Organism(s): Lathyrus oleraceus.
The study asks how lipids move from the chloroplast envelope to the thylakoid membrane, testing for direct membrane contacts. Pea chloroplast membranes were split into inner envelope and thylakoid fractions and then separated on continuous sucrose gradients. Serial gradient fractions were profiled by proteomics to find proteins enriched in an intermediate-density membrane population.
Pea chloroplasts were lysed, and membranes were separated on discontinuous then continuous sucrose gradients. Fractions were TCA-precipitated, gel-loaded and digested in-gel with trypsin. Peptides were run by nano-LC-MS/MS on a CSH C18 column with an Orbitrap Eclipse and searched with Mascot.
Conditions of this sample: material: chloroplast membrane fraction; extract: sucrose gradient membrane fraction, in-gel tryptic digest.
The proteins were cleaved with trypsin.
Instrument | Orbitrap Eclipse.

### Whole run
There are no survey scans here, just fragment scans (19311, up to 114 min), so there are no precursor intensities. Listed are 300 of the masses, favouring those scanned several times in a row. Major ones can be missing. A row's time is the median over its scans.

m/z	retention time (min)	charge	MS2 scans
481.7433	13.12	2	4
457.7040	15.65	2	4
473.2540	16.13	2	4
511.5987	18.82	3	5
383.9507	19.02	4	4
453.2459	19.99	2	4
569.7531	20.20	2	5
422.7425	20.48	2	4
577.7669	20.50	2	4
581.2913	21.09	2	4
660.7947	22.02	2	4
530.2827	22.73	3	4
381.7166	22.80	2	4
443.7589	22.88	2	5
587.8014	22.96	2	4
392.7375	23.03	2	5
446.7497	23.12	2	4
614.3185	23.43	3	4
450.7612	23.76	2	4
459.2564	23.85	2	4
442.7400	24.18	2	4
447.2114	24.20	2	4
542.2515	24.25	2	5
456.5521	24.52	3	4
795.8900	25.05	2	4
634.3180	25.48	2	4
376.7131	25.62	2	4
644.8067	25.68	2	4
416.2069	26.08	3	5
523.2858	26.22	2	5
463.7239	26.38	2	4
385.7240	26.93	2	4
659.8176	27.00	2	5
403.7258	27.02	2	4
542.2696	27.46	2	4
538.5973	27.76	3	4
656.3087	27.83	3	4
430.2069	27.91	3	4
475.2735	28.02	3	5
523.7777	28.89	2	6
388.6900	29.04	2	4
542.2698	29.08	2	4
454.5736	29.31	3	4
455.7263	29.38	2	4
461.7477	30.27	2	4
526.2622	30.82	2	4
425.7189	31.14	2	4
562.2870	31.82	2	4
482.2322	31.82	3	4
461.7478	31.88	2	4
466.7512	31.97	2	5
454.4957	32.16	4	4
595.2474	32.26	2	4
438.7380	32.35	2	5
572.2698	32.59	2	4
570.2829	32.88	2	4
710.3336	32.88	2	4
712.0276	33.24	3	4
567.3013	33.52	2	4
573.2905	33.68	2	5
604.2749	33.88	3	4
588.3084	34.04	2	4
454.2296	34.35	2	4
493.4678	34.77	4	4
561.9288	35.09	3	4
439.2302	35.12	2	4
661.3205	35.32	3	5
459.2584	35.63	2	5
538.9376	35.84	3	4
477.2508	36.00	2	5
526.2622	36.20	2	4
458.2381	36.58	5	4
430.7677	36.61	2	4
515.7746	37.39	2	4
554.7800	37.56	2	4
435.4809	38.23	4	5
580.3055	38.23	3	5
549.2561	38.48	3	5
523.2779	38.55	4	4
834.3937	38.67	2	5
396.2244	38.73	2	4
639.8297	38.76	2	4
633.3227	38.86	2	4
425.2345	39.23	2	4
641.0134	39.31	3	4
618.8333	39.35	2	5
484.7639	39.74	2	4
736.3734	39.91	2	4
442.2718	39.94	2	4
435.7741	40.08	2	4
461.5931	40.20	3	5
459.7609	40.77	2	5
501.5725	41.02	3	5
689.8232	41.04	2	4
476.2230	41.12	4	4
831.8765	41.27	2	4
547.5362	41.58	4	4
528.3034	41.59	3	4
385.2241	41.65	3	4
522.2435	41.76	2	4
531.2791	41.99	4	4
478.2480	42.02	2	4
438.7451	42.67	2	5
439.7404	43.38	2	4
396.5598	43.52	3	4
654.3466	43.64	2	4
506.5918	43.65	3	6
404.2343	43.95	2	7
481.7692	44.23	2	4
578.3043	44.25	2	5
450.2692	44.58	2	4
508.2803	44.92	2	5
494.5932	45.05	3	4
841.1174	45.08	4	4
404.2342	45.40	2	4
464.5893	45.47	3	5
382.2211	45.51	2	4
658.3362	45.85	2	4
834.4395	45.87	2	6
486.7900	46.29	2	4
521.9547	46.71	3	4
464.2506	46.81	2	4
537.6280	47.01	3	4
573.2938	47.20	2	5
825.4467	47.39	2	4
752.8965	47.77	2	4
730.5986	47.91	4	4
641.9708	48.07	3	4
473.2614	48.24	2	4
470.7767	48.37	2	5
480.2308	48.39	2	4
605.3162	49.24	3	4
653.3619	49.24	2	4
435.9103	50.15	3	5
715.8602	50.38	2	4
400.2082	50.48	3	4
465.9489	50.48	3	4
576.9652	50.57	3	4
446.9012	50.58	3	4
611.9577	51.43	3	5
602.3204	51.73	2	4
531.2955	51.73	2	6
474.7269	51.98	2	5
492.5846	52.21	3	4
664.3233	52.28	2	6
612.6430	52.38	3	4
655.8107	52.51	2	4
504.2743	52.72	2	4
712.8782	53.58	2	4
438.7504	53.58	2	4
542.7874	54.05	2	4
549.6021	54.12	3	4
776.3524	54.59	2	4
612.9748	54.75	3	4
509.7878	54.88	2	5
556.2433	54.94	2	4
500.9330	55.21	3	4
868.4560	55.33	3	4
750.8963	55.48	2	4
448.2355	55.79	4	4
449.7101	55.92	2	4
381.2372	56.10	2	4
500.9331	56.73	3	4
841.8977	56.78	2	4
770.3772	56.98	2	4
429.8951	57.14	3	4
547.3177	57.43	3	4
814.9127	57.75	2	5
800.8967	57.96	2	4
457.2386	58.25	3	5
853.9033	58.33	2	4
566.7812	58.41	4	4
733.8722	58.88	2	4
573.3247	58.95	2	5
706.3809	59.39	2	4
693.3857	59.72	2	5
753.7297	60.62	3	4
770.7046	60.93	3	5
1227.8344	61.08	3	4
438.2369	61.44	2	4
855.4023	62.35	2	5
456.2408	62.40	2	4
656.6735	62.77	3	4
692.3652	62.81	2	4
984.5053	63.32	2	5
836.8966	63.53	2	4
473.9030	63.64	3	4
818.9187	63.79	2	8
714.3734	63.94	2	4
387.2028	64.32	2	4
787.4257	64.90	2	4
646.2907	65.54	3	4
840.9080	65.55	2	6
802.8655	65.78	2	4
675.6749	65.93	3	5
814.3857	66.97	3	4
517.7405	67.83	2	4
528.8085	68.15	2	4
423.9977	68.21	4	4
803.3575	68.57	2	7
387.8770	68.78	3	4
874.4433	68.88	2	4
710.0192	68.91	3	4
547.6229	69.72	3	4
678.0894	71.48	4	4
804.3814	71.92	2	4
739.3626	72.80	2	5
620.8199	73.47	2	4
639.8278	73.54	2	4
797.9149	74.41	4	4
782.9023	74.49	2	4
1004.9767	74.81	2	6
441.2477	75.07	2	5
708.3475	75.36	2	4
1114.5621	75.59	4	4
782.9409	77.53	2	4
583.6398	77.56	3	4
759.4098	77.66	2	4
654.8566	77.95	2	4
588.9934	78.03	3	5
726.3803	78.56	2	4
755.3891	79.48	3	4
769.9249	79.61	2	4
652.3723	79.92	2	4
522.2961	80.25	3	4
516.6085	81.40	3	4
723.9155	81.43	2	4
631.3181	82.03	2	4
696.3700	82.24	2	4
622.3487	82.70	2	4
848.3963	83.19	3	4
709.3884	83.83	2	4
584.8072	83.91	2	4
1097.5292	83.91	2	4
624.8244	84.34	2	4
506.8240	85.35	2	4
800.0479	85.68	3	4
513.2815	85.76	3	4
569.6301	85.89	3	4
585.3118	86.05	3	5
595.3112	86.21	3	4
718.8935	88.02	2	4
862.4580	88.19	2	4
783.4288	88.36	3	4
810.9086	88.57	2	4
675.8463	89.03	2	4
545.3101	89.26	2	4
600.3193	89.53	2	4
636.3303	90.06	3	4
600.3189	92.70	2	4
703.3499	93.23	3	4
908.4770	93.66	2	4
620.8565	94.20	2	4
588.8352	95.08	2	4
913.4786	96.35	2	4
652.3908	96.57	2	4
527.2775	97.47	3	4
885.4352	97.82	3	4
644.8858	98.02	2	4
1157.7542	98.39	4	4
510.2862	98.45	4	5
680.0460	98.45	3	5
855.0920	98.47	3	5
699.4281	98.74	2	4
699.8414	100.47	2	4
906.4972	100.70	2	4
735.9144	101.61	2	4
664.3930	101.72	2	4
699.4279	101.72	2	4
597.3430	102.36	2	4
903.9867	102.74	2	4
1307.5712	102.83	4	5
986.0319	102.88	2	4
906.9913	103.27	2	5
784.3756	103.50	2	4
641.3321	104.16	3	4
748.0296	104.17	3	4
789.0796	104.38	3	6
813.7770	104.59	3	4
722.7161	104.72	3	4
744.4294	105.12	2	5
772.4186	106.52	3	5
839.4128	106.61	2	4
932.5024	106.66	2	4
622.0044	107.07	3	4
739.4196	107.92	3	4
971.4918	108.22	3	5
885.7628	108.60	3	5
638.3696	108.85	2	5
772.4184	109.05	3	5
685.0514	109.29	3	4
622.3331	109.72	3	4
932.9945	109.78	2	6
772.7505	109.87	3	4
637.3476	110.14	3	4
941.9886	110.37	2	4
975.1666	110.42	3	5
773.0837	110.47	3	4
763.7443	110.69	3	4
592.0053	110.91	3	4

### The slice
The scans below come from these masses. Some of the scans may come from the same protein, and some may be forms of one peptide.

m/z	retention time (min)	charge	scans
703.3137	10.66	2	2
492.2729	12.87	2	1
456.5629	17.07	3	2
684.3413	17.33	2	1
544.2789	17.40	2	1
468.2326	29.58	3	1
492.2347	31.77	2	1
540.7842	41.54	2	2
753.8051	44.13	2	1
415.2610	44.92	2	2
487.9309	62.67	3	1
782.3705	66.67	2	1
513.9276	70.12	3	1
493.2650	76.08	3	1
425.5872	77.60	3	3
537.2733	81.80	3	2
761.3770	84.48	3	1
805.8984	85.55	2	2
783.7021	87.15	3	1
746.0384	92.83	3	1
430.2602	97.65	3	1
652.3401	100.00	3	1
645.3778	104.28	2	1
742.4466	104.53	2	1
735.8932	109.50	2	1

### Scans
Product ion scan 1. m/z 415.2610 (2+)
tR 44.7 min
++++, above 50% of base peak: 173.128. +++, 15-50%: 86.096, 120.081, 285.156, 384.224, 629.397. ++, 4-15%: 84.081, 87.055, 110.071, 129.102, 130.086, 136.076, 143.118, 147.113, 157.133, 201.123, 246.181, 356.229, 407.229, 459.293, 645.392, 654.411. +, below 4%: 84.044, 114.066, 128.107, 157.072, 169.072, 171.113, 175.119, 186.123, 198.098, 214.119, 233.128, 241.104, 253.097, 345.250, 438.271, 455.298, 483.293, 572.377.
Peptide: SLGLNVVK (99%)
Ions assigned: imm K-NH3 = 84.08, imm L/I = 86.10, imm N = 87.06, y1-H2O = 129.10, y1-NH3 = 130.09, int. LG-CO = 143.12, y1 = 147.11, int. LG = 171.11, a2 = 173.13, int. NV-CO = 186.12, b2 = 201.12, int. NV = 214.12, y2 = 246.18, int. GLN = 285.16, y3 = 345.25, int. GLNV = 384.22, y4 = 459.29, y5 = 572.38, y6 = 629.40

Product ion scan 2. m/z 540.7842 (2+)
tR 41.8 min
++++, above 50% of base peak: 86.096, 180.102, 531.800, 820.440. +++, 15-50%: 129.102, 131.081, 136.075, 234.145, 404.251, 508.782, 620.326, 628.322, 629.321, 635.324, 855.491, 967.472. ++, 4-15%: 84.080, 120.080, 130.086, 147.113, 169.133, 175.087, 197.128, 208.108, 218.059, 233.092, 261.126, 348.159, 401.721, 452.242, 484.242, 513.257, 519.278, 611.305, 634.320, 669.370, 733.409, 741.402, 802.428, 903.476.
Peptide: IM[Oxidation]SLTDGLSK (99%)
Ions assigned: imm K-NH3 = 84.08, imm L/I = 86.10, y1-H2O = 129.10, y1-NH3 = 130.09, y1 = 147.11, b2-CH4SO = 197.13, y2 = 234.15, b2 = 261.13, b3 = 348.16, y8-H2O^2 = 401.72, y4 = 404.25, y9-CH4SO^2 = 452.24, y9^2 = 484.24, prec-CH4SO^2 = 508.78, y5 = 519.28, y6 = 620.33, y7 = 733.41, y8-H2O = 802.43, y8 = 820.44, y9-CH4SO = 903.48, y9 = 967.47

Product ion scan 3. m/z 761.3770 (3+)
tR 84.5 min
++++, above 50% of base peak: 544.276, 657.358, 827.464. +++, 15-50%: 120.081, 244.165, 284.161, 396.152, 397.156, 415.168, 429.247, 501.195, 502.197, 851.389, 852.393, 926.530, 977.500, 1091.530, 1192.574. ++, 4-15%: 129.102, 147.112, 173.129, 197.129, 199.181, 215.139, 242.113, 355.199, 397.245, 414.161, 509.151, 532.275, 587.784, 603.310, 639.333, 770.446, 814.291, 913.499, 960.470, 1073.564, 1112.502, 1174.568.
Peptide: LTSLQSAFSC[Carbamidomethyl]NM[Oxidation]VGILN[Deamidated]GQPK (99%)
Ions assigned: imm F = 120.08, y1-H2O = 129.10, y1 = 147.11, b2-H2O = 197.13, b2 = 215.14, y2 = 244.17, b3-H2O = 284.16, y3-NH3 = 355.20, b4-H2O = 397.25, y4 = 429.25, int. SC[Carbamidomethyl]NM[Oxidation] = 509.15, y5 = 544.28, y6 = 657.36, y7 = 770.45, y8 = 827.46, y9 = 926.53, y10 = 1073.56

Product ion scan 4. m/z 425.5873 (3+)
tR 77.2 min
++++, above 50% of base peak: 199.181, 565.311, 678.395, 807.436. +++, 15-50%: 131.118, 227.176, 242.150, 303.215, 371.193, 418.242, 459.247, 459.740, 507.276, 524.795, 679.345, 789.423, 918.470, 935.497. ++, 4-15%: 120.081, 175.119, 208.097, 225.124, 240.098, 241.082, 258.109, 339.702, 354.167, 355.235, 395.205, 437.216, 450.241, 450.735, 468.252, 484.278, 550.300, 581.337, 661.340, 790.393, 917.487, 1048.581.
Peptide: IILQELFDRK (99%)
Ions assigned: imm F = 120.08, a2 = 199.18, b2 = 227.18, int. QE-H2O = 240.10, int. LQ = 242.15, int. QE = 258.11, y2 = 303.22, y5^2 = 339.70, int. ILQ = 355.24, int. LQE = 371.19, y3 = 418.24, y7-H2O^2 = 459.25, y7-NH3^2 = 459.74, y7^2 = 468.25, int. ILQE = 484.28, y8^2 = 524.80, y4 = 565.31, y9^2 = 581.34, y5 = 678.40, y6-H2O = 789.42, y6 = 807.44, y7-H2O = 917.49, y7-NH3 = 918.47, y7 = 935.50, y8 = 1048.58

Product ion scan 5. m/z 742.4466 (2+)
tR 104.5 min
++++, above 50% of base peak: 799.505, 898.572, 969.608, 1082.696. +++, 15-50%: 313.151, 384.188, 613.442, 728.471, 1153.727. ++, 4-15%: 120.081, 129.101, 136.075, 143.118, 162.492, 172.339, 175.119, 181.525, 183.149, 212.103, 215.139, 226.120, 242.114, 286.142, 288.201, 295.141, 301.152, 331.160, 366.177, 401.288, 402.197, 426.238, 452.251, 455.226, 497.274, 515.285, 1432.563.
Peptide: ASATAIAVADVLLLR (99%)
Ions assigned: y1 = 175.12, b3-H2O = 212.10, int. VAD = 286.14, y2 = 288.20, b4-H2O = 313.15, b4 = 331.16, b5-H2O = 384.19, y3 = 401.29, b5 = 402.20, b6-H2O = 497.27, b6 = 515.29, y5 = 613.44, y6 = 728.47, y7 = 799.51, y8 = 898.57, y9 = 969.61, y10 = 1082.70, y11 = 1153.73

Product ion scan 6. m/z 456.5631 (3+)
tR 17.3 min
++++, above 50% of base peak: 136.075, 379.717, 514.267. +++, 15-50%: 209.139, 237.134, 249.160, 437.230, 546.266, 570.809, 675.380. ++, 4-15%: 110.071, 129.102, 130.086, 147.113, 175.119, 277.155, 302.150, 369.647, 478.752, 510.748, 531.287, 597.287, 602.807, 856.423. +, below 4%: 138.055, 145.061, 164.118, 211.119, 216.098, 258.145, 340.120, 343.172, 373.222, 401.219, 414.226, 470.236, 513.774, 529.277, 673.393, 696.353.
Peptide: YLAM[Oxidation]N[Deamidated]ARPTASR (99%)
Ions assigned: imm Y = 136.08, y1 = 175.12, a2 = 249.16, b2 = 277.16, int. N[Deamidated]AR = 343.17, y7^2 = 379.72, y8^2 = 437.23, y9-CH4SO^2 = 478.75, y9^2 = 510.75, y10-CH4SO^2 = 514.27, y5 = 531.29, y10^2 = 546.27, y11-CH4SO^2 = 570.81, b11^2 = 597.29, y11^2 = 602.81, y8-NH3 = 856.42

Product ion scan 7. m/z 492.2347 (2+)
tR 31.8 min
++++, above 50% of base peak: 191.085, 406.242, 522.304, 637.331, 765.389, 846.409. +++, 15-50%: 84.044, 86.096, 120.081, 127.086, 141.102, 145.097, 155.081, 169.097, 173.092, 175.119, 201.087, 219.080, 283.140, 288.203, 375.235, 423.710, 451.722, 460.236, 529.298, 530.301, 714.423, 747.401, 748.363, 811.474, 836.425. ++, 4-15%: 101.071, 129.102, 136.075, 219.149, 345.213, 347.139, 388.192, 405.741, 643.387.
Peptide: M[Oxidation]AQDFSLR (99%)
Ions assigned: imm Q-NH3 = 84.04, imm L/I = 86.10, imm Q = 101.07, imm F = 120.08, b2-CH4SO = 155.08, y1 = 175.12, a2 = 191.09, b2 = 219.08, b3-CH4SO = 283.14, y2 = 288.20, b3 = 347.14, y3 = 375.24, prec-CH4SO^2 = 460.24, y4 = 522.30, y5 = 637.33, y6-NH3 = 748.36, y6 = 765.39, y7 = 836.43

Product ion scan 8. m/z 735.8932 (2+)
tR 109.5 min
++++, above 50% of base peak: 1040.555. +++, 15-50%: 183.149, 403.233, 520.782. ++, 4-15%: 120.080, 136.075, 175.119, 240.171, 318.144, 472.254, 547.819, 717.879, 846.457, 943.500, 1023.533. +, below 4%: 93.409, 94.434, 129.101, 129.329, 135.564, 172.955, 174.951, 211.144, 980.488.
Peptide: YGPIPPFLTYFR (90%)
Ions assigned: imm F = 120.08, imm Y = 136.08, y1 = 175.12, int. PI-CO = 183.15, int. PI = 211.14, b3 = 318.14, y7^2 = 472.25, y8^2 = 520.78, y6 = 846.46, y7 = 943.50, y8-NH3 = 1023.53, y8 = 1040.56

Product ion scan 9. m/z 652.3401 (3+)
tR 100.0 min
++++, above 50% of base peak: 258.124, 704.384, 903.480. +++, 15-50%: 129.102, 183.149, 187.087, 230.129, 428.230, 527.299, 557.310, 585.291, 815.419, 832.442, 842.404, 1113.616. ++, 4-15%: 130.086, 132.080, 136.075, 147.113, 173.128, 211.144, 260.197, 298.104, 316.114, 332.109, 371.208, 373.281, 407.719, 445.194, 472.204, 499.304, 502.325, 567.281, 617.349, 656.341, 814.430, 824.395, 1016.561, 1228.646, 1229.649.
Peptide: AWLGVEADPLAQSDELLK (99%)
Ions assigned: y1-H2O = 129.10, y1-NH3 = 130.09, y1 = 147.11, int. PL-CO = 183.15, int. PL = 211.14, a2 = 230.13, b2 = 258.12, y2 = 260.20, int. EAD-H2O = 298.10, int. EAD = 316.11, int. SDE = 332.11, b3 = 371.21, y3 = 373.28, y7-H2O^2 = 407.72, b4 = 428.23, int. SDEL = 445.19, a5 = 499.30, y4 = 502.33, b5 = 527.30, y10^2 = 557.31, y5 = 617.35, b6 = 656.34, y6 = 704.38, y7-H2O = 814.43, y7-NH3 = 815.42, b8-H2O = 824.40, y7 = 832.44, b8 = 842.40, y8 = 903.48, y9 = 1016.56, y10 = 1113.62, y11 = 1228.65, y11 13C = 1229.65

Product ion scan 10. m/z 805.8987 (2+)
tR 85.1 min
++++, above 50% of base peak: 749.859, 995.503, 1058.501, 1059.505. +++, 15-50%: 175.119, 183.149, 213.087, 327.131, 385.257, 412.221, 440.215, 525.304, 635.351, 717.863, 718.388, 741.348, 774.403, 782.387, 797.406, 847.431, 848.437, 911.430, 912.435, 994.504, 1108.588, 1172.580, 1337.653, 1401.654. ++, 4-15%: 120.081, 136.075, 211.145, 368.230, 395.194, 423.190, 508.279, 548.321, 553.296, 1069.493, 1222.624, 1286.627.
Peptide: LPNN[Deamidated]IFEM[Oxidation]SYPLR (95%)
Ions assigned: imm F = 120.08, imm Y = 136.08, y1 = 175.12, a2 = 183.15, b2 = 211.15, int. PNN[Deamidated] = 327.13, y3-NH3 = 368.23, y3 = 385.26, a4 = 412.22, b4-NH3 = 423.19, b4 = 440.22, a5 = 525.30, y4 = 548.32, b5 = 553.30, y5 = 635.35, y6-CH4SO = 718.39, y6 = 782.39, y7-CH4SO = 847.43, y7 = 911.43, y8-CH4SO = 994.50, y8 = 1058.50

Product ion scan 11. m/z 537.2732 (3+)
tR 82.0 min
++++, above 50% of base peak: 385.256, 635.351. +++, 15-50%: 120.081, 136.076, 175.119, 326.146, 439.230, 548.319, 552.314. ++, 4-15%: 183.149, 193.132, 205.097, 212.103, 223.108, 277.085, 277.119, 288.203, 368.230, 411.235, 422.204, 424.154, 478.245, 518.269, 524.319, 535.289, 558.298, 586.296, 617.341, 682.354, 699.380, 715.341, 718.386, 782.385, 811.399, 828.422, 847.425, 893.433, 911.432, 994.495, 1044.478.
Relative to scan 10, this peptide measures about 0.99 Da lighter. The peaks in common include that scan's y1, y3, y4, y5, y6 and y7. Moved by the same mass: that scan's b4 to 439.23, b5 to 552.31.
Peptide: LPNNIFEM[Oxidation]SYPLR (99%)
Ions assigned: imm F = 120.08, imm Y = 136.08, y1 = 175.12, a2 = 183.15, y3^2 = 193.13, int. PN = 212.10, int. EM[Oxidation] = 277.09, int. FE = 277.12, y2 = 288.20, int. PNN = 326.15, y3-NH3 = 368.23, y3 = 385.26, a4 = 411.24, b4-NH3 = 422.20, int. FEM[Oxidation] = 424.15, b4 = 439.23, a5 = 524.32, b5-NH3 = 535.29, y4 = 548.32, b5 = 552.31, y9^2 = 586.30, y5-H2O = 617.34, y5 = 635.35, b6-NH3 = 682.35, b6 = 699.38, int. PNNIFE = 715.34, y6-CH4SO = 718.39, y6 = 782.39, b7-NH3 = 811.40, b7 = 828.42, y7-CH4SO = 847.43, y7 = 911.43, y8-CH4SO = 994.50, b9-H2O = 1044.48

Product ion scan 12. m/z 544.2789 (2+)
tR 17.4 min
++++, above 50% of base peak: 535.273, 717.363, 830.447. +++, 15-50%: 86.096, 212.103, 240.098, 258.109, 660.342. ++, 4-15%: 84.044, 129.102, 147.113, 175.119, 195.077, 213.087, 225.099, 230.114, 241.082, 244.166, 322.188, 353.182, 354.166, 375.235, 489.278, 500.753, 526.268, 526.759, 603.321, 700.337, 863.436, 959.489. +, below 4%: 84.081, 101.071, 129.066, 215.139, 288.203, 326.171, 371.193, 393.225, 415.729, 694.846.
Peptide: QEIGGNNSLR (99%)
Ions assigned: imm E-H2O = 84.04, imm L/I = 86.10, a1 = 101.07, y1 = 175.12, a2 = 230.11, b2-H2O = 240.10, b2-NH3 = 241.08, b2 = 258.11, y2 = 288.20, b3-H2O = 353.18, b3-NH3 = 354.17, b3 = 371.19, y3 = 375.24, y8^2 = 415.73, y4 = 489.28, prec-H2O^2 = 535.27, y5 = 603.32, y6 = 660.34, y7-NH3 = 700.34, y7 = 717.36, y8 = 830.45, y9 = 959.49

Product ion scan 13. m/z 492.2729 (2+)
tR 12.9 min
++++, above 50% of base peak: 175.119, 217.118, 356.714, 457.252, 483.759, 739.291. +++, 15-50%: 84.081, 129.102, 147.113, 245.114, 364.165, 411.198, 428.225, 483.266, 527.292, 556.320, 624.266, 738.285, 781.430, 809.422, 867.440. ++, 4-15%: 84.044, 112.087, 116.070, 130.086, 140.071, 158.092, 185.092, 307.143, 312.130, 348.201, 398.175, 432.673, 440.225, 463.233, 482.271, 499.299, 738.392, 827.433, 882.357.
Peptide: VGDRVPGGAR (99%)
Ions assigned: imm R-NH3 = 112.09, a2 = 129.10, y1-NH3 = 158.09, y1 = 175.12, y7-NH3^2 = 348.20, y7^2 = 356.71, b4-NH3 = 411.20, b4 = 428.23, y5-NH3 = 440.23, y5 = 457.25, prec-H2O^2 = 483.27, prec-NH3^2 = 483.76, a5 = 499.30, b5 = 527.29, y6 = 556.32, b8 = 738.39, a9 = 781.43, b9 = 809.42, y9-NH3 = 867.44

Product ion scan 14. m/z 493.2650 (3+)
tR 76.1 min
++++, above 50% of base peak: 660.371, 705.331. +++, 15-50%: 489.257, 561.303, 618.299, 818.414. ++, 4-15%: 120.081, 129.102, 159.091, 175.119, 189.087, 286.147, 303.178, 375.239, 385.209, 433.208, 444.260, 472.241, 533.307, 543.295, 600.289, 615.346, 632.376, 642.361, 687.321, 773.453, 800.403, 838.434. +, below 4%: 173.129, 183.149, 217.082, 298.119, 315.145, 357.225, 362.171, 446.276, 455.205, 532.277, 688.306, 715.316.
Peptide: KFVDAVLSEWQR (99%)
Ions assigned: imm F = 120.08, imm W = 159.09, y1 = 175.12, int. SE-CO = 189.09, int. SE = 217.08, y2 = 303.18, int. WQ = 315.15, b3-H2O = 357.23, int. FVD = 362.17, b3 = 375.24, int. VDAV = 385.21, int. FVDA = 433.21, y3 = 489.26, a5 = 533.31, b5-H2O = 543.30, b5 = 561.30, y4-H2O = 600.29, y4 = 618.30, a6 = 632.38, b6-H2O = 642.36, b6 = 660.37, y5-H2O = 687.32, y5-NH3 = 688.31, y5 = 705.33, b7 = 773.45, y6-H2O = 800.40, y6 = 818.41

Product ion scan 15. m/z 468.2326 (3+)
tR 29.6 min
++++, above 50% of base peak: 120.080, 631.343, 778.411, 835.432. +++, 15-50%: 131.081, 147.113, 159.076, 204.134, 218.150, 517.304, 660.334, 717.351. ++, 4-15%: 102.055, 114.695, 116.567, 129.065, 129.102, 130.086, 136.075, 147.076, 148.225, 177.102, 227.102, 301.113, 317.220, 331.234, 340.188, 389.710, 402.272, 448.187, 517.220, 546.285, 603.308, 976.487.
Peptide: SSPELATGGGGGDIGK (90%)
Ions assigned: imm E = 102.06, y1-H2O = 129.10, y1-NH3 = 130.09, a2 = 147.08, y1 = 147.11, y2 = 204.13, y3 = 317.22, y6 = 546.29, y7 = 603.31, y8 = 660.33, y9 = 717.35
Likely also present: TGFNDAIAK, charge 2, m/z 468.74; its peaks: b2 = 159.08, y2 = 218.15, y3 = 331.23, y4 = 402.27, y6 = 631.34, y7 = 778.41, y8 = 835.43

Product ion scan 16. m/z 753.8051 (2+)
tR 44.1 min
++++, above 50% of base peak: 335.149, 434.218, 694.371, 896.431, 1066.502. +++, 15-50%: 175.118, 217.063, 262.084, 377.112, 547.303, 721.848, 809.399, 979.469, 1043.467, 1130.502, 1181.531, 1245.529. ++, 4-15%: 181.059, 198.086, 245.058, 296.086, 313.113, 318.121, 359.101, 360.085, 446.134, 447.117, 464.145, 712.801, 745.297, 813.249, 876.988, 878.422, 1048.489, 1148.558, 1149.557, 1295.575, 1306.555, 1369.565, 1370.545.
Peptide: M[Oxidation]NDSM[Oxidation]SDFIVC[Carbamidomethyl]R (99%)
Ions assigned: y1 = 175.12, b2-CH4SO = 198.09, b2-NH3 = 245.06, b2 = 262.08, b3-CH4SO = 313.11, y2-NH3 = 318.12, y2 = 335.15, b3-H2O = 359.10, b3-NH3 = 360.09, b3 = 377.11, y3 = 434.22, b4-H2O = 446.13, b4-NH3 = 447.12, b4 = 464.15, y4 = 547.30, y5 = 694.37, prec-NH3^2 = 745.30, y6 = 809.40, b7 = 813.25, y7-H2O = 878.42, y7 = 896.43, y8-CH4SO = 979.47, y8 = 1043.47, y9-CH4SO = 1066.50, y9 = 1130.50, y10-CH4SO = 1181.53, y10 = 1245.53, y11-CH4SO = 1295.58

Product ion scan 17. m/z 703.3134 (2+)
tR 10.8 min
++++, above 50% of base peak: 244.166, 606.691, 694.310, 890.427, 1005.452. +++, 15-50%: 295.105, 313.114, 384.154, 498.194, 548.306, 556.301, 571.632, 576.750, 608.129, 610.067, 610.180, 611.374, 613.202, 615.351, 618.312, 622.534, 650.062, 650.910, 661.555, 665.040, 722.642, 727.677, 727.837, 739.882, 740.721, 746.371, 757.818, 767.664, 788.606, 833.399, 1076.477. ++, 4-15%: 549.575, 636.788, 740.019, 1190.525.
Peptide: QSNADGSGAESSAPK (99%)
Ions assigned: y2 = 244.17, b3-NH3 = 313.11, b4-NH3 = 384.15, b5-H2O = 498.19, y6 = 618.31, prec-H2O^2 = 694.31, y8 = 746.37, y9 = 833.40, y10 = 890.43, y11 = 1005.45, y12 = 1076.48, y13 = 1190.53

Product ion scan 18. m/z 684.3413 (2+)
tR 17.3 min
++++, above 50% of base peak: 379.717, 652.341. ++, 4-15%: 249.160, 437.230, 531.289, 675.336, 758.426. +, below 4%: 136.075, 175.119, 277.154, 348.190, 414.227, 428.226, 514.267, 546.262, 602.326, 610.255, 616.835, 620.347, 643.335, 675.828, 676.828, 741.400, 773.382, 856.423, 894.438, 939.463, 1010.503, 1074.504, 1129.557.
The same neutral mass as scan 6, in a different charge state and at about the same time. Recurring here: that scan's b2, y1, y5, y7^2, y8^2 and y10^2.
Peptide: YLAM[Oxidation]N[Deamidated]ARPTASR (99%)
Ions assigned: imm Y = 136.08, y1 = 175.12, a2 = 249.16, b2 = 277.15, b3 = 348.19, y7^2 = 379.72, y8-H2O^2 = 428.23, y8^2 = 437.23, y5-NH3 = 514.27, y5 = 531.29, y10^2 = 546.26, b5 = 610.26, prec-CH4SO^2 = 652.34, prec-H2O^2 = 675.34, prec-NH3^2 = 675.83, y7-NH3 = 741.40, y7 = 758.43, y8-NH3 = 856.42, y10-NH3 = 1074.50, b11-CH4SO = 1129.56

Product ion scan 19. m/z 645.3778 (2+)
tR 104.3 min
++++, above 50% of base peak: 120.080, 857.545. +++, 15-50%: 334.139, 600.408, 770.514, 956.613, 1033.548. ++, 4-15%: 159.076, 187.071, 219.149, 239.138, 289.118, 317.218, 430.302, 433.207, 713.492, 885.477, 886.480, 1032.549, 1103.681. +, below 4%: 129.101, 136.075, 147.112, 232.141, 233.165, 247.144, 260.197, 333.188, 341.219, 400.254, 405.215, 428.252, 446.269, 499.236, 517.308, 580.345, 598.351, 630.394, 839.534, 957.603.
Peptide: N[Deamidated]AFVSGLGLLGIK (98%)
Ions assigned: imm F = 120.08, y1-H2O = 129.10, y1 = 147.11, a2 = 159.08, b2 = 187.07, int. FV-CO = 219.15, int. FV = 247.14, y2 = 260.20, y3 = 317.22, b3 = 334.14, int. GLGL = 341.22, a4 = 405.22, y4 = 430.30, b4 = 433.21, y6 = 600.41, y7 = 713.49, y8 = 770.51, y9-H2O = 839.53, y9 = 857.55, y10 = 956.61, y11 = 1103.68

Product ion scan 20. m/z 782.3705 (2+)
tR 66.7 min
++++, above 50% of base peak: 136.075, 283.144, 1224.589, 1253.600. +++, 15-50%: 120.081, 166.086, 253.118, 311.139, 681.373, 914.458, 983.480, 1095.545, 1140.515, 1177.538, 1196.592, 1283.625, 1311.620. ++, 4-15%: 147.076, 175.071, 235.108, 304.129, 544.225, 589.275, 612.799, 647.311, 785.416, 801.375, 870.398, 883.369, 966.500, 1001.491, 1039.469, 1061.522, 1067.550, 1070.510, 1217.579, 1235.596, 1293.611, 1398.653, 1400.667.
Peptide: YFLTRPSTEESSF (99%)
Ions assigned: imm F = 120.08, imm Y = 136.08, int. SS-CO = 147.08, y1 = 166.09, int. SS = 175.07, y2-H2O = 235.11, y2 = 253.12, a2 = 283.14, b2 = 311.14, int. PSTEE = 544.23, b10^2 = 612.80, b11-H2O^2 = 647.31, b5 = 681.37, y8 = 883.37, b8 = 966.50, y9 = 1039.47, a9 = 1067.55, b9 = 1095.55, y10 = 1140.52, a10 = 1196.59, b10 = 1224.59, y11-H2O = 1235.60, y11 = 1253.60, a11 = 1283.63, b11-H2O = 1293.61, b11 = 1311.62, b12 = 1398.65, y12 = 1400.67

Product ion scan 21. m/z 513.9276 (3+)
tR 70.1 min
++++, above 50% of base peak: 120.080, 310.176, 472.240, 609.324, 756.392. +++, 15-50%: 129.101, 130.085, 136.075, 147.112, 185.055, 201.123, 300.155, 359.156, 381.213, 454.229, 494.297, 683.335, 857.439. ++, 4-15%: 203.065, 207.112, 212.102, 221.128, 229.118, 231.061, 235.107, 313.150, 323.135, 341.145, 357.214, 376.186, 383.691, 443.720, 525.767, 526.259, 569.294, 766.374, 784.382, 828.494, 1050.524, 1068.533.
Peptide: DDKLPNTFDLAYK (99%)
Ions assigned: imm F = 120.08, y1-H2O = 129.10, y1-NH3 = 130.09, imm Y = 136.08, y1 = 147.11, int. DL-CO = 201.12, a2 = 203.07, int. AY-CO = 207.11, int. PN = 212.10, int. DL = 229.12, b2 = 231.06, int. AY = 235.11, int. DLA = 300.16, y2 = 310.18, int. PNT = 313.15, b3-H2O = 341.15, int. DKL = 357.21, b3 = 359.16, int. FDL = 376.19, y3 = 381.21, b7-H2O^2 = 383.69, b4-H2O = 454.23, b4 = 472.24, y4 = 494.30, y9-H2O^2 = 525.77, y9-NH3^2 = 526.26, b5 = 569.29, y5 = 609.32, b6 = 683.34, y6 = 756.39, b7-H2O = 766.37, b7 = 784.38, y7 = 857.44, y9-H2O = 1050.52, y9 = 1068.53

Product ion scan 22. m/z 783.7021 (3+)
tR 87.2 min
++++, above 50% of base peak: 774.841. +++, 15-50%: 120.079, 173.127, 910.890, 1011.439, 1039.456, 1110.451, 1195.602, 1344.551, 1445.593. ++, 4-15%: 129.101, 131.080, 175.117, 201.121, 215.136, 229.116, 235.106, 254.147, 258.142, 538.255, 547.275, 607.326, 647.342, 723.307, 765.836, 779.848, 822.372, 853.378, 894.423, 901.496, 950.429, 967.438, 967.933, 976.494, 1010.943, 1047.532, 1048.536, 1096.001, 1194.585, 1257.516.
Peptide: ASLGSIDFITSFC[Carbamidomethyl]QSEDESKK (99%)
Ions assigned: imm F = 120.08, y1-H2O = 129.10, a2 = 131.08, int. SL-CO = 173.13, int. SL = 201.12, int. IT = 215.14, int. ID = 229.12, int. SF = 235.11, b3-H2O = 254.15, int. SLG = 258.14, y12^2 = 723.31, y13^2 = 779.85, y7 = 822.37, y14^2 = 853.38, y15^2 = 910.89, y8 = 950.43, y16^2 = 967.44, y16^2 13C = 967.93, y17^2 = 1010.94, y17^2 13C = 1011.44, y18^2 = 1039.46, y19^2 = 1096.00, y9 = 1110.45, y10 = 1257.52, y11 = 1344.55, y12 = 1445.59

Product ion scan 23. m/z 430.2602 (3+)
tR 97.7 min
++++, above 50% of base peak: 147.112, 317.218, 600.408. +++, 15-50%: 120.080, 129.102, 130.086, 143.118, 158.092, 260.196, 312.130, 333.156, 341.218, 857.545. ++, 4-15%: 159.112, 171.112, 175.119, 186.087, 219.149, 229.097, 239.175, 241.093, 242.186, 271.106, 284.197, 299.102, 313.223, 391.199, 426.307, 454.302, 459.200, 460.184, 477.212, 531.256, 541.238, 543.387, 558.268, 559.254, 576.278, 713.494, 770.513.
Against scan 19, the neutral mass is about 0.98 Da lighter. Recurring here: that scan's y1, y2, y3, y6, y7, y8 and y9. Shifted by that mass: scan 19's b2 to 186.09, b3 to 333.16.
Peptide: NAFVSGLGLLGIK (99%)
Ions assigned: imm F = 120.08, y1-H2O = 129.10, y1-NH3 = 130.09, int. GL-CO = 143.12, y1 = 147.11, a2 = 158.09, y3^2 = 159.11, int. GL = 171.11, b2 = 186.09, y2-H2O = 242.19, y2 = 260.20, int. LGL = 284.20, y3 = 317.22, b3 = 333.16, int. GLGL = 341.22, int. FVSG = 391.20, y5 = 543.39, b6-H2O = 558.27, b6-NH3 = 559.25, b6 = 576.28, y6 = 600.41, y7 = 713.49, y8 = 770.51, y9 = 857.55

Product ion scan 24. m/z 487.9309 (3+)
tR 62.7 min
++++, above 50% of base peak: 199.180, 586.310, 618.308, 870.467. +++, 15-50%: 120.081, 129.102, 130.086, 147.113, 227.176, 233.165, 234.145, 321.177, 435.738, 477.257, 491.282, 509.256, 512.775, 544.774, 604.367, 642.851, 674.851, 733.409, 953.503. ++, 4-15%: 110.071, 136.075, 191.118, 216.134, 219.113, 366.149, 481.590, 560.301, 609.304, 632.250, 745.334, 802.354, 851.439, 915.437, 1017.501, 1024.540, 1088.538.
Peptide: ILFAM[Oxidation]HELGLSSK (99%)
Ions assigned: imm H = 110.07, imm F = 120.08, y1-H2O = 129.10, y1-NH3 = 130.09, y1 = 147.11, int. FA-CO = 191.12, a2 = 199.18, y2-H2O = 216.13, int. FA = 219.11, b2 = 227.18, y2 = 234.15, y3 = 321.18, int. FAM[Oxidation] = 366.15, y8^2 = 435.74, y9-CH4SO^2 = 477.26, y5 = 491.28, y9^2 = 509.26, y10-CH4SO^2 = 512.78, y10^2 = 544.77, y11-CH4SO^2 = 586.31, y6 = 604.37, y11-H2O^2 = 609.30, y11^2 = 618.31, y12-CH4SO^2 = 642.85, y12^2 = 674.85, y7 = 733.41, y8 = 870.47, y9-CH4SO = 953.50, y9 = 1017.50, y10-CH4SO = 1024.54, y10 = 1088.54

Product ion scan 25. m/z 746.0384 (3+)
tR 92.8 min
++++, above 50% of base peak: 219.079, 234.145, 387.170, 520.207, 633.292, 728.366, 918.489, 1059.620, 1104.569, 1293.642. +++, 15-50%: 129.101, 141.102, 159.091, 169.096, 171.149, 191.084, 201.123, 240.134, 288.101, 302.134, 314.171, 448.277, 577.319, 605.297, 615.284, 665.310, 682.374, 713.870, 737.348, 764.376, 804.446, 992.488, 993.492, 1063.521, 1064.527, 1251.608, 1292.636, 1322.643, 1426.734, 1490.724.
Peptide: M[Oxidation]ASVDIIPAAM[Oxidation]WNNLETISK (50%); or M[Oxidation]ASVDIIPASMWNNLETISK (45%)
Another sequence also explains some of the peaks.
Ions assigned, assuming the first: y1-H2O = 129.10, int. PA-CO = 141.10, imm W = 159.09, int. PA = 169.10, a2 = 191.08, int. IS = 201.12, b2 = 219.08, y2 = 234.15, int. PAA = 240.13, b3-H2O = 288.10, int. SVD = 302.13, b4-H2O = 387.17, y4 = 448.28, b5 = 520.21, y5 = 577.32, a6 = 605.30, b6-H2O = 615.28, b6 = 633.29, b7-CH4SO = 682.37, b7-H2O = 728.37, y7 = 804.45, y8 = 918.49, y9 = 1104.57, y10 = 1251.61, y11 = 1322.64, y13-CH4SO = 1426.73, y13 = 1490.72

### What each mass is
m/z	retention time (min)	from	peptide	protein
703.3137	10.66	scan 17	QSNADGSGAESSAPK	Protein RETICULATA-RELATED 1, chloroplastic (A0A9D5ALS9)
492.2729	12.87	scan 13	VGDRVPGGAR	Cadmium/zinc-transporting ATPase hma1 (A0A9D4XBI5)
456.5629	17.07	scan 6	YLAM[Oxidation]N[Deamidated]ARPTASR	Protein RETICULATA-RELATED 1, chloroplastic (A0A9D5ALS9)
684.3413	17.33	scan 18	YLAM[Oxidation]N[Deamidated]ARPTASR	Protein RETICULATA-RELATED 1, chloroplastic (A0A9D5ALS9)
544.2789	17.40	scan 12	QEIGGNNSLR	Peroxisomal nicotinamide adenine dinucleotide carrier (A0A9D4W6T9)
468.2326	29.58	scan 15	SSPELATGGGGGDIGK	Protein RETICULATA-RELATED 1, chloroplastic (A0A9D5ALS9)
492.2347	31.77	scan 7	M[Oxidation]AQDFSLR	DNA gyrase subunit A, chloroplastic/mitochondrial (A0A9D4W3W8)
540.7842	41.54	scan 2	IM[Oxidation]SLTDGLSK	tryptophan--tRNA ligase (A0A9D4WKE3)
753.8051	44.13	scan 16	M[Oxidation]NDSM[Oxidation]SDFIVC[Carbamidomethyl]R	DNA gyrase subunit A, chloroplastic/mitochondrial (A0A9D4W3W8)
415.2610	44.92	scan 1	SLGLNVVK	a variant or close relative of ACT domain-containing protein ACR (A0A9D5APB7)
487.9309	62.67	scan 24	ILFAM[Oxidation]HELGLSSK	DNA gyrase subunit A, chloroplastic/mitochondrial (A0A9D4W3W8)
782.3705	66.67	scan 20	YFLTRPSTEESSF	ACT domain-containing protein ACR (A0A9D5APB7)
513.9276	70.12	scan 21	DDKLPNTFDLAYK	Cadmium/zinc-transporting ATPase hma1 (A0A9D4XBI5)
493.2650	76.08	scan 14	KFVDAVLSEWQR	Protein RETICULATA-RELATED 1, chloroplastic (A0A9D5ALS9)
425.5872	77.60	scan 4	IILQELFDRK	Protein RETICULATA-RELATED 1, chloroplastic (A0A9D5ALS9)
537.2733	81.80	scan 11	LPNNIFEM[Oxidation]SYPLR	Protein RETICULATA-RELATED 1, chloroplastic (A0A9D5ALS9)
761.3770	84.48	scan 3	LTSLQSAFSC[Carbamidomethyl]NM[Oxidation]VGILN[Deamidated]GQPK	DNA gyrase subunit A, chloroplastic/mitochondrial (A0A9D4W3W8)
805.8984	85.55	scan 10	LPNN[Deamidated]IFEM[Oxidation]SYPLR	Protein RETICULATA-RELATED 1, chloroplastic (A0A9D5ALS9)
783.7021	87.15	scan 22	ASLGSIDFITSFC[Carbamidomethyl]QSEDESKK	Cadmium/zinc-transporting ATPase hma1 (A0A9D4XBI5)
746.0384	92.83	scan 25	M[Oxidation]ASVDIIPAAM[Oxidation]WNNLETISK (uncertain)	DNA gyrase subunit A, chloroplastic/mitochondrial (A0A9D4W3W8), if the peptide is right
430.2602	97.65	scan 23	NAFVSGLGLLGIK	Protein RETICULATA-RELATED 1, chloroplastic (A0A9D5ALS9)
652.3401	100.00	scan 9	AWLGVEADPLAQSDELLK	Protein RETICULATA-RELATED 1, chloroplastic (A0A9D5ALS9)
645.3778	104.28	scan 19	N[Deamidated]AFVSGLGLLGIK	Protein RETICULATA-RELATED 1, chloroplastic (A0A9D5ALS9)
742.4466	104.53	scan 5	ASATAIAVADVLLLR	Cadmium/zinc-transporting ATPase hma1 (A0A9D4XBI5)
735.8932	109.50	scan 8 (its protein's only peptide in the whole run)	YGPIPPFLTYFR	nced4 (rests on one peptide)

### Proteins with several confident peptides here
- Scans 1 and 20: 2 peptides of ACT domain-containing protein ACR (KIW84_058391, A0A9D5APB7) or of its close relatives.
- Scans 3, 7, 16 and 24: 4 peptides of DNA gyrase subunit A, chloroplastic/mitochondrial (KIW84_061240, A0A9D4W3W8). These scans cover residues 138-150, 182-189, 415-435 and 633-644 of its 942 residues. Scan 25 may belong here too.
- Scans 4, 6, 9, 10, 11, 14, 15, 17, 18, 19 and 23: 8 peptides of Protein RETICULATA-RELATED 1, chloroplastic (KIW84_056920, A0A9D5ALS9). These scans cover residues 113-128, 167-187, 213-224, 321-333, 444-461 and 483-510 of its 526 residues.
- Scans 5, 13, 21 and 22: 4 peptides of Cadmium/zinc-transporting ATPase hma1 (KIW84_042571, A0A9D4XBI5). These scans cover residues 249-261, 311-320, 559-579 and 705-719 of its 827 residues.